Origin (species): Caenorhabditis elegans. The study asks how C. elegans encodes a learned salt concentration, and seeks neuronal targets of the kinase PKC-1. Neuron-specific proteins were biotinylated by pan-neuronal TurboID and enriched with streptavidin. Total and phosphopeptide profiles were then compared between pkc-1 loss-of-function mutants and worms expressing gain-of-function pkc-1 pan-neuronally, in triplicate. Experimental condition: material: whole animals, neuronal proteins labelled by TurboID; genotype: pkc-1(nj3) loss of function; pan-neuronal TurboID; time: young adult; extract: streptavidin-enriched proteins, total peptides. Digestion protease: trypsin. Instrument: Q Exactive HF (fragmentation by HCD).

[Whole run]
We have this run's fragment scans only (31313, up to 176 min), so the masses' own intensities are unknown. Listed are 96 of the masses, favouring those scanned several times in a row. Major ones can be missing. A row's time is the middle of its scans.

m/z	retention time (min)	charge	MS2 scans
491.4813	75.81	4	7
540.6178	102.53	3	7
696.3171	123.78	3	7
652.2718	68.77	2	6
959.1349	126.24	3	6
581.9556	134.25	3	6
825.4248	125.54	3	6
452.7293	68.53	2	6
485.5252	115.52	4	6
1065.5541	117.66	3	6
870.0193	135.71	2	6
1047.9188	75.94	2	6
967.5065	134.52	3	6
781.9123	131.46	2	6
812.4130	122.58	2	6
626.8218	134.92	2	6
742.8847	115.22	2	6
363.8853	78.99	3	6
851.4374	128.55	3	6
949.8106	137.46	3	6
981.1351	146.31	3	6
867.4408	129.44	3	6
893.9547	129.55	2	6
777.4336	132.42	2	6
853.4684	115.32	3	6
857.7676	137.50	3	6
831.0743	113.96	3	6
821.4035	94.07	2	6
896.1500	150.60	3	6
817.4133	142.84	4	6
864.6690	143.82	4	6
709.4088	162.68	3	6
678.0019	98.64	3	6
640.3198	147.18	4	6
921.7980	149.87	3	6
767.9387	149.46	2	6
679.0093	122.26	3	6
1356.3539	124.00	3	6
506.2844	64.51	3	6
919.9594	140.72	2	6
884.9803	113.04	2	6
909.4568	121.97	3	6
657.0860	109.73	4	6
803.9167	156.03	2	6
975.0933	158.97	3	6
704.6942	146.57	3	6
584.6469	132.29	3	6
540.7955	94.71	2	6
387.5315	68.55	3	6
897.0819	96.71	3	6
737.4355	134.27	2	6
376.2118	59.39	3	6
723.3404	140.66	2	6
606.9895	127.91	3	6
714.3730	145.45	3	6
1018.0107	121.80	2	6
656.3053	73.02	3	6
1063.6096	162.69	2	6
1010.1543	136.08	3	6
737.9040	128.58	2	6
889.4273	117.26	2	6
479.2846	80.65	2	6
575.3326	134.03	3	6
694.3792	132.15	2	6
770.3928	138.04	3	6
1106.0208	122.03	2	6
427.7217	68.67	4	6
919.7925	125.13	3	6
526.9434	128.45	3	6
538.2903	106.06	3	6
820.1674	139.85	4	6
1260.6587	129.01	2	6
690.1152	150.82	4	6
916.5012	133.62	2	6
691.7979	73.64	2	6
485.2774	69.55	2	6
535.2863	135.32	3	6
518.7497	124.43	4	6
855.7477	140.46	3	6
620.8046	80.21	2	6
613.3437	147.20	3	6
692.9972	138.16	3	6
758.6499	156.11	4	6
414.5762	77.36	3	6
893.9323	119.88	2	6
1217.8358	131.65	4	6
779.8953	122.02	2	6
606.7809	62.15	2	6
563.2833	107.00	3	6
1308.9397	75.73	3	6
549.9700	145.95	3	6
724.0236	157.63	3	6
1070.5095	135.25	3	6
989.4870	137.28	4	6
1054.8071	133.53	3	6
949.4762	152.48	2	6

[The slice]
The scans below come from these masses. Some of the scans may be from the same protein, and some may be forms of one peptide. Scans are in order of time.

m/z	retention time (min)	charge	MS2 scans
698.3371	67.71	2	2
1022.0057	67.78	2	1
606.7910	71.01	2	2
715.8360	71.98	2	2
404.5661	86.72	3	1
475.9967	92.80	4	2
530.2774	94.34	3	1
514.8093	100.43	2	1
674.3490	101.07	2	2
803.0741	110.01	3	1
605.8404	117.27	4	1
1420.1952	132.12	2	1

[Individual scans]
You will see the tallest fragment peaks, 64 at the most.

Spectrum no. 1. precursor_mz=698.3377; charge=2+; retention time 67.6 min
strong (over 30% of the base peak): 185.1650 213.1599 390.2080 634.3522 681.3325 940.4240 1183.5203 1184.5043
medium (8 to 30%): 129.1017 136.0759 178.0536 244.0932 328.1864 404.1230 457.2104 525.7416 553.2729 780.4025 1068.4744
Fragment ions: 390.2080 y(4), 553.2729 y(5), 681.3325 y(6), 780.4025 y(7), 940.4240 y(8), 1068.4744 y(9), 1183.5203 y(10), 213.1599 b(2), 328.1864 b(3), 525.7416 y(9)-H2O^2+, 185.1650 a(2), 244.0932 internal-DQ, 404.1230 internal-DQC[Carbamidomethyl], 136.0759 imm Y
Candidate peptides:
* IVDQC[Carbamidomethyl]VQYGTGR, probability 99%
Source protein: Calcium-transporting ATPase (sca-1, G5EEK8)

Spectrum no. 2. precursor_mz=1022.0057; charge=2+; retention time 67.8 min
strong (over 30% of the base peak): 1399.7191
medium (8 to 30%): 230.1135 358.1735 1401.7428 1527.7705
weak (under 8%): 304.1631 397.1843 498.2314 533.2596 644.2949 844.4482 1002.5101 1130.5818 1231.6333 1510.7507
Fragment ions: 844.4482 y(8), 1002.5101 y(10), 1130.5818 y(11), 1231.6333 y(12), 1399.7191 y(14), 1527.7705 y(15), 230.1135 b(2), 358.1735 b(3), 644.2949 b(6), 1510.7507 y(15)-NH3, 498.2314 b(5)-H2O
Candidate peptides:
* TQQSAQPATQSAGPTETLAR, probability 90%
Source protein: Adenylate kinase (let-754, P34346)

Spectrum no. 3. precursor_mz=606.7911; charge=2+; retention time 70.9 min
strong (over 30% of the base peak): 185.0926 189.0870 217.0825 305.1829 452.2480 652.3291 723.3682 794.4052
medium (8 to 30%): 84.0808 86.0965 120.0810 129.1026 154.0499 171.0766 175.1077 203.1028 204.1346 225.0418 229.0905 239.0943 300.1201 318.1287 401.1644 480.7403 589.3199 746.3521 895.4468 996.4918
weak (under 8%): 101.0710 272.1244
Fragment ions: 204.1346 y(2), 305.1829 y(3), 452.2480 y(4), 652.3291 y(6), 723.3682 y(7), 794.4052 y(8), 895.4468 y(9), 996.4918 y(10), 217.0825 b(2), 318.1287 b(3), 129.1026 y(1)-H2O, 300.1201 b(3)-H2O, 401.1644 b(4)-H2O, 189.0870 a(2), 175.1077 internal-TT-CO, 185.0926 internal-TT-H2O, 203.1028 internal-TT, 272.1244 internal-AAE, 84.0808 imm K-NH3, 120.0810 imm F
Candidate peptides:
* SETTAAAEFTGK, probability 99%
Source protein: Phosphoenolpyruvate carboxykinase [GTP] (pck-1, O44906)

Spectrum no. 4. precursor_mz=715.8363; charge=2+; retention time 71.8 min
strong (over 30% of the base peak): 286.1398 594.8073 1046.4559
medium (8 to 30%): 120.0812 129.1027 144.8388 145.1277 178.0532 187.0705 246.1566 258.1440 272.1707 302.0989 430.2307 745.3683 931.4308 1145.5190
Fragment ions: none made
Candidate peptides: no confident match

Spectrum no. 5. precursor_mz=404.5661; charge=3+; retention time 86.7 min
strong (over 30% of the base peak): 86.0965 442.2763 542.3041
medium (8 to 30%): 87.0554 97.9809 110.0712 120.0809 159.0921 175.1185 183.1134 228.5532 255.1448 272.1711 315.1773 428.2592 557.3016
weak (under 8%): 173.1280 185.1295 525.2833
Fragment ions: 175.1185 y(1), 272.1711 y(2), 442.2763 y(4), 557.3016 y(5), 315.1773 b(3), 428.2592 b(4), 542.3041 b(5), 255.1448 y(2)-NH3, 86.0965 imm L/I, 87.0554 imm N
Candidate peptides:
* RGTINLDGLPR, probability 99%
Source protein: Phosphoenolpyruvate carboxykinase [GTP] (pck-1, O44906)

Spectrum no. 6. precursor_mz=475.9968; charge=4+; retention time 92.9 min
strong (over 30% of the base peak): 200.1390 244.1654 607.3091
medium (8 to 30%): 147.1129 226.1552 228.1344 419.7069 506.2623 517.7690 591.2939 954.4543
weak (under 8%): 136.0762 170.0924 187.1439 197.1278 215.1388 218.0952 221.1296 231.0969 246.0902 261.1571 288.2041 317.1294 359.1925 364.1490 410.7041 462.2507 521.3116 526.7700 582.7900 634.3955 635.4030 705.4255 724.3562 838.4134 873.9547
Fragment ions: 147.1129 y(1), 244.1654 y(2), 359.1925 y(3), 506.2623 y(4), 607.3091 y(5), 228.1344 b(2), 838.4134 b(7), 419.7069 b(7)^2+, 526.7700 b(9)^2+, 591.2939 b(10)^2+, 226.1552 y(2)-H2O, 410.7041 b(7)-H2O^2+, 517.7690 b(9)-H2O^2+, 200.1390 a(2), 187.1439 internal-IT-CO, 197.1278 internal-IT-H2O, 215.1388 internal-IT, 231.0969 internal-TE, 364.1490 internal-TFD
Candidate peptides:
* NIKDHTEITEITFDPK, probability 99%
Source protein: peptide-methionine (S)-S-oxide reductase (msra-1, O02089)

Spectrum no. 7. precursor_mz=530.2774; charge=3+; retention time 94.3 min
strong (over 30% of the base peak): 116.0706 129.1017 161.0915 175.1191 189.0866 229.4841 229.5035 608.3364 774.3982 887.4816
Fragment ions: 175.1191 y(1), 774.3982 y(6), 887.4816 y(7), 608.3364 y(10)^2+, 189.0866 b(2), 161.0915 a(2)
Candidate peptides:
* TSGQAEKLDEILER, probability 90%
Source protein: Adenylate kinase (let-754, P34346)

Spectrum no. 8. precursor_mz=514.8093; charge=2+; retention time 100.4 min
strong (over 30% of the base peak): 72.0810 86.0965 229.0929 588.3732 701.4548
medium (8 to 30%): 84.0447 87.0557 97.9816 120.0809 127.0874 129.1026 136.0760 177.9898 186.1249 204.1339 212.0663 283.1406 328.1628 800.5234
Fragment ions: 204.1339 y(2), 588.3732 y(6), 701.4548 y(7), 800.5234 y(8), 229.0929 b(2), 328.1628 b(3), 129.1026 y(1)-H2O, 186.1249 y(2)-H2O, 212.0663 b(2)-NH3, 87.0557 a(1), 72.0810 imm V, 86.0965 imm L/I
Candidate peptides:
* NNVISIALGK, probability 90%
Source protein: Ribosome assembly factor mrt4 (CELE_F10E7.5, Q19302)

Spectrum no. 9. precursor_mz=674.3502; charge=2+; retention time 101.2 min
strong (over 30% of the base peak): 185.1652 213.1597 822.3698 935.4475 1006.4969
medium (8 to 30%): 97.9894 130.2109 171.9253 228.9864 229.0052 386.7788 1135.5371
Fragment ions: 822.3698 y(7), 935.4475 y(8), 1006.4969 y(9), 1135.5371 y(10), 213.1597 b(2), 185.1652 a(2)
Candidate peptides:
* VLEALGDNDFVR, probability 90%
Source protein: Phosphoenolpyruvate carboxykinase [GTP] (pck-1, O44906)

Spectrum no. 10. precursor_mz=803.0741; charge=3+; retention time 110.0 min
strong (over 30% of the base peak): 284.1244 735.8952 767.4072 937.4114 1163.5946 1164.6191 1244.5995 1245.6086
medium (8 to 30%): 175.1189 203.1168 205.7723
Fragment ions: 175.1189 y(1), 767.4072 y(6), 1163.5946 y(10), 735.8952 y(13)^2+, 937.4114 b(7), 1244.5995 b(10), 284.1244 internal-PAD, 1245.6086 b(10) 13C
Candidate peptides:
* KIENC[Carbamidomethyl]EYPPLPADIYSTQLR, probability 60%
Source protein: Serine/threonine-protein kinase nekl-3 (nekl-3, G5EFM9), if the peptide is right

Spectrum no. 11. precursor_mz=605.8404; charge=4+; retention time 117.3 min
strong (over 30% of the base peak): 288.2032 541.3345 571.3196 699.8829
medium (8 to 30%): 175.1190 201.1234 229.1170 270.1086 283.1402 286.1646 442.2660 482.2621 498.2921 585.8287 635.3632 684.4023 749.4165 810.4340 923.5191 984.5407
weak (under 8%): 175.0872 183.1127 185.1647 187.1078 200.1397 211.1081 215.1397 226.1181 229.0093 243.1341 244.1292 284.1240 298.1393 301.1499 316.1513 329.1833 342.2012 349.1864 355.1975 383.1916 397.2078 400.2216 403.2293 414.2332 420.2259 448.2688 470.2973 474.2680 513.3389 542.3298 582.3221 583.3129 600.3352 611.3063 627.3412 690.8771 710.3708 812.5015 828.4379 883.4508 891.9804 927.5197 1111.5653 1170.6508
Fragment ions: 175.1190 y(1), 288.2032 y(2), 403.2293 y(3), 474.2680 y(4), 571.3196 y(5), 286.1646 y(5)^2+, 684.4023 y(6), 812.5015 y(7), 927.5197 y(8), 984.5407 y(9), 1170.6508 y(11), 585.8287 y(11)^2+, 635.3632 y(12)^2+, 699.8829 y(13)^2+, 749.4165 y(14)^2+, 891.9804 y(17)^2+, 627.3412 y(18)^3+, 200.1397 b(2), 329.1833 b(3), 442.2660 b(4), 541.3345 b(5), 810.4340 b(8), 923.5191 b(9), 690.8771 y(13)-H2O^2+, 183.1127 b(2)-NH3, 397.2078 b(8)-NH3^2+, 513.3389 a(5), 187.1078 internal-VS, 201.1234 internal-DL-CO, 215.1397 internal-EL-CO, 229.1170 internal-DL, 243.1341 internal-EL, 244.1292 internal-DK, 270.1086 internal-PGD, 284.1240 internal-PAD, 298.1393 internal-EVS-H2O, 301.1499 internal-GDK, 316.1513 internal-EVS, 342.2012 internal-ELV, 383.1916 internal-PGDL, 400.2216 internal-VGDK, 414.2332 internal-GDKI, 470.2973 internal-KELV, 482.2621 internal-PGDLV, 611.3063 internal-PGDLVE
Candidate peptides:
* AKELVPGDLVEVSVGDKIPADLR, probability 99%
Source protein: Calcium-transporting ATPase (sca-1, G5EEK8)

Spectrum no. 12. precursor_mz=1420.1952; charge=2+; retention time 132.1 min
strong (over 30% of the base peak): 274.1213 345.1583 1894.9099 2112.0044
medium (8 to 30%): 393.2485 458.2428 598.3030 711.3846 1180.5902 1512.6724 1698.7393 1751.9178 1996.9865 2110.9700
Fragment ions: 393.2485 y(3), 1180.5902 y(10), 1512.6724 y(13), 1894.9099 y(17), 2110.9700 y(19), 274.1213 b(2), 345.1583 b(3), 458.2428 b(4), 598.3030 b(6)-H2O, 711.3846 b(7)-H2O
Candidate peptides:
* C[Carbamidomethyl]LALGTIDTPVSVSNMNLEDSTQFVK, probability 90%
Source protein: Calcium-transporting ATPase (sca-1, G5EEK8)

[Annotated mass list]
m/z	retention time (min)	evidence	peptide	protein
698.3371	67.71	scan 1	IVDQC[Carbamidomethyl]VQYGTGR	sca-1
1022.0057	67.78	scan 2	TQQSAQPATQSAGPTETLAR	let-754
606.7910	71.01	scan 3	SETTAAAEFTGK	pck-1
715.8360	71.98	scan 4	unlabelled	-
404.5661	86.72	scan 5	RGTINLDGLPR	pck-1
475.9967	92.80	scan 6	NIKDHTEITEITFDPK	msra-1
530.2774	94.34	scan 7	TSGQAEKLDEILER	let-754
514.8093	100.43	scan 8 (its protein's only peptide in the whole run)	NNVISIALGK	Ribosome assembly factor mrt4 (Q19302) (rests on one peptide)
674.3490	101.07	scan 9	VLEALGDNDFVR	pck-1
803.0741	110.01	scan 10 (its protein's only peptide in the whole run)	KIENC[Carbamidomethyl]EYPPLPADIYSTQLR (uncertain)	nekl-3, if the peptide is right (rests on one peptide)
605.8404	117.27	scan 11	AKELVPGDLVEVSVGDKIPADLR	sca-1
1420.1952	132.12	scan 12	C[Carbamidomethyl]LALGTIDTPVSVSNMNLEDSTQFVK	sca-1

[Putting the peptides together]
- Scans 1, 11 and 12: 3 peptides of Calcium-transporting ATPase (sca-1, G5EEK8). These scans cover residues 144-166, 546-557 and 562-587 of its 1059 residues.
- Scans 2 and 7: 2 peptides of Adenylate kinase (let-754, P34346). These scans cover residues 6-25 and 115-128 of its 251 residues.
- Scans 3, 5 and 9: 3 peptides of Phosphoenolpyruvate carboxykinase [GTP] (pck-1, O44906). These scans cover residues 198-209, 490-501 and 590-600 of its 651 residues.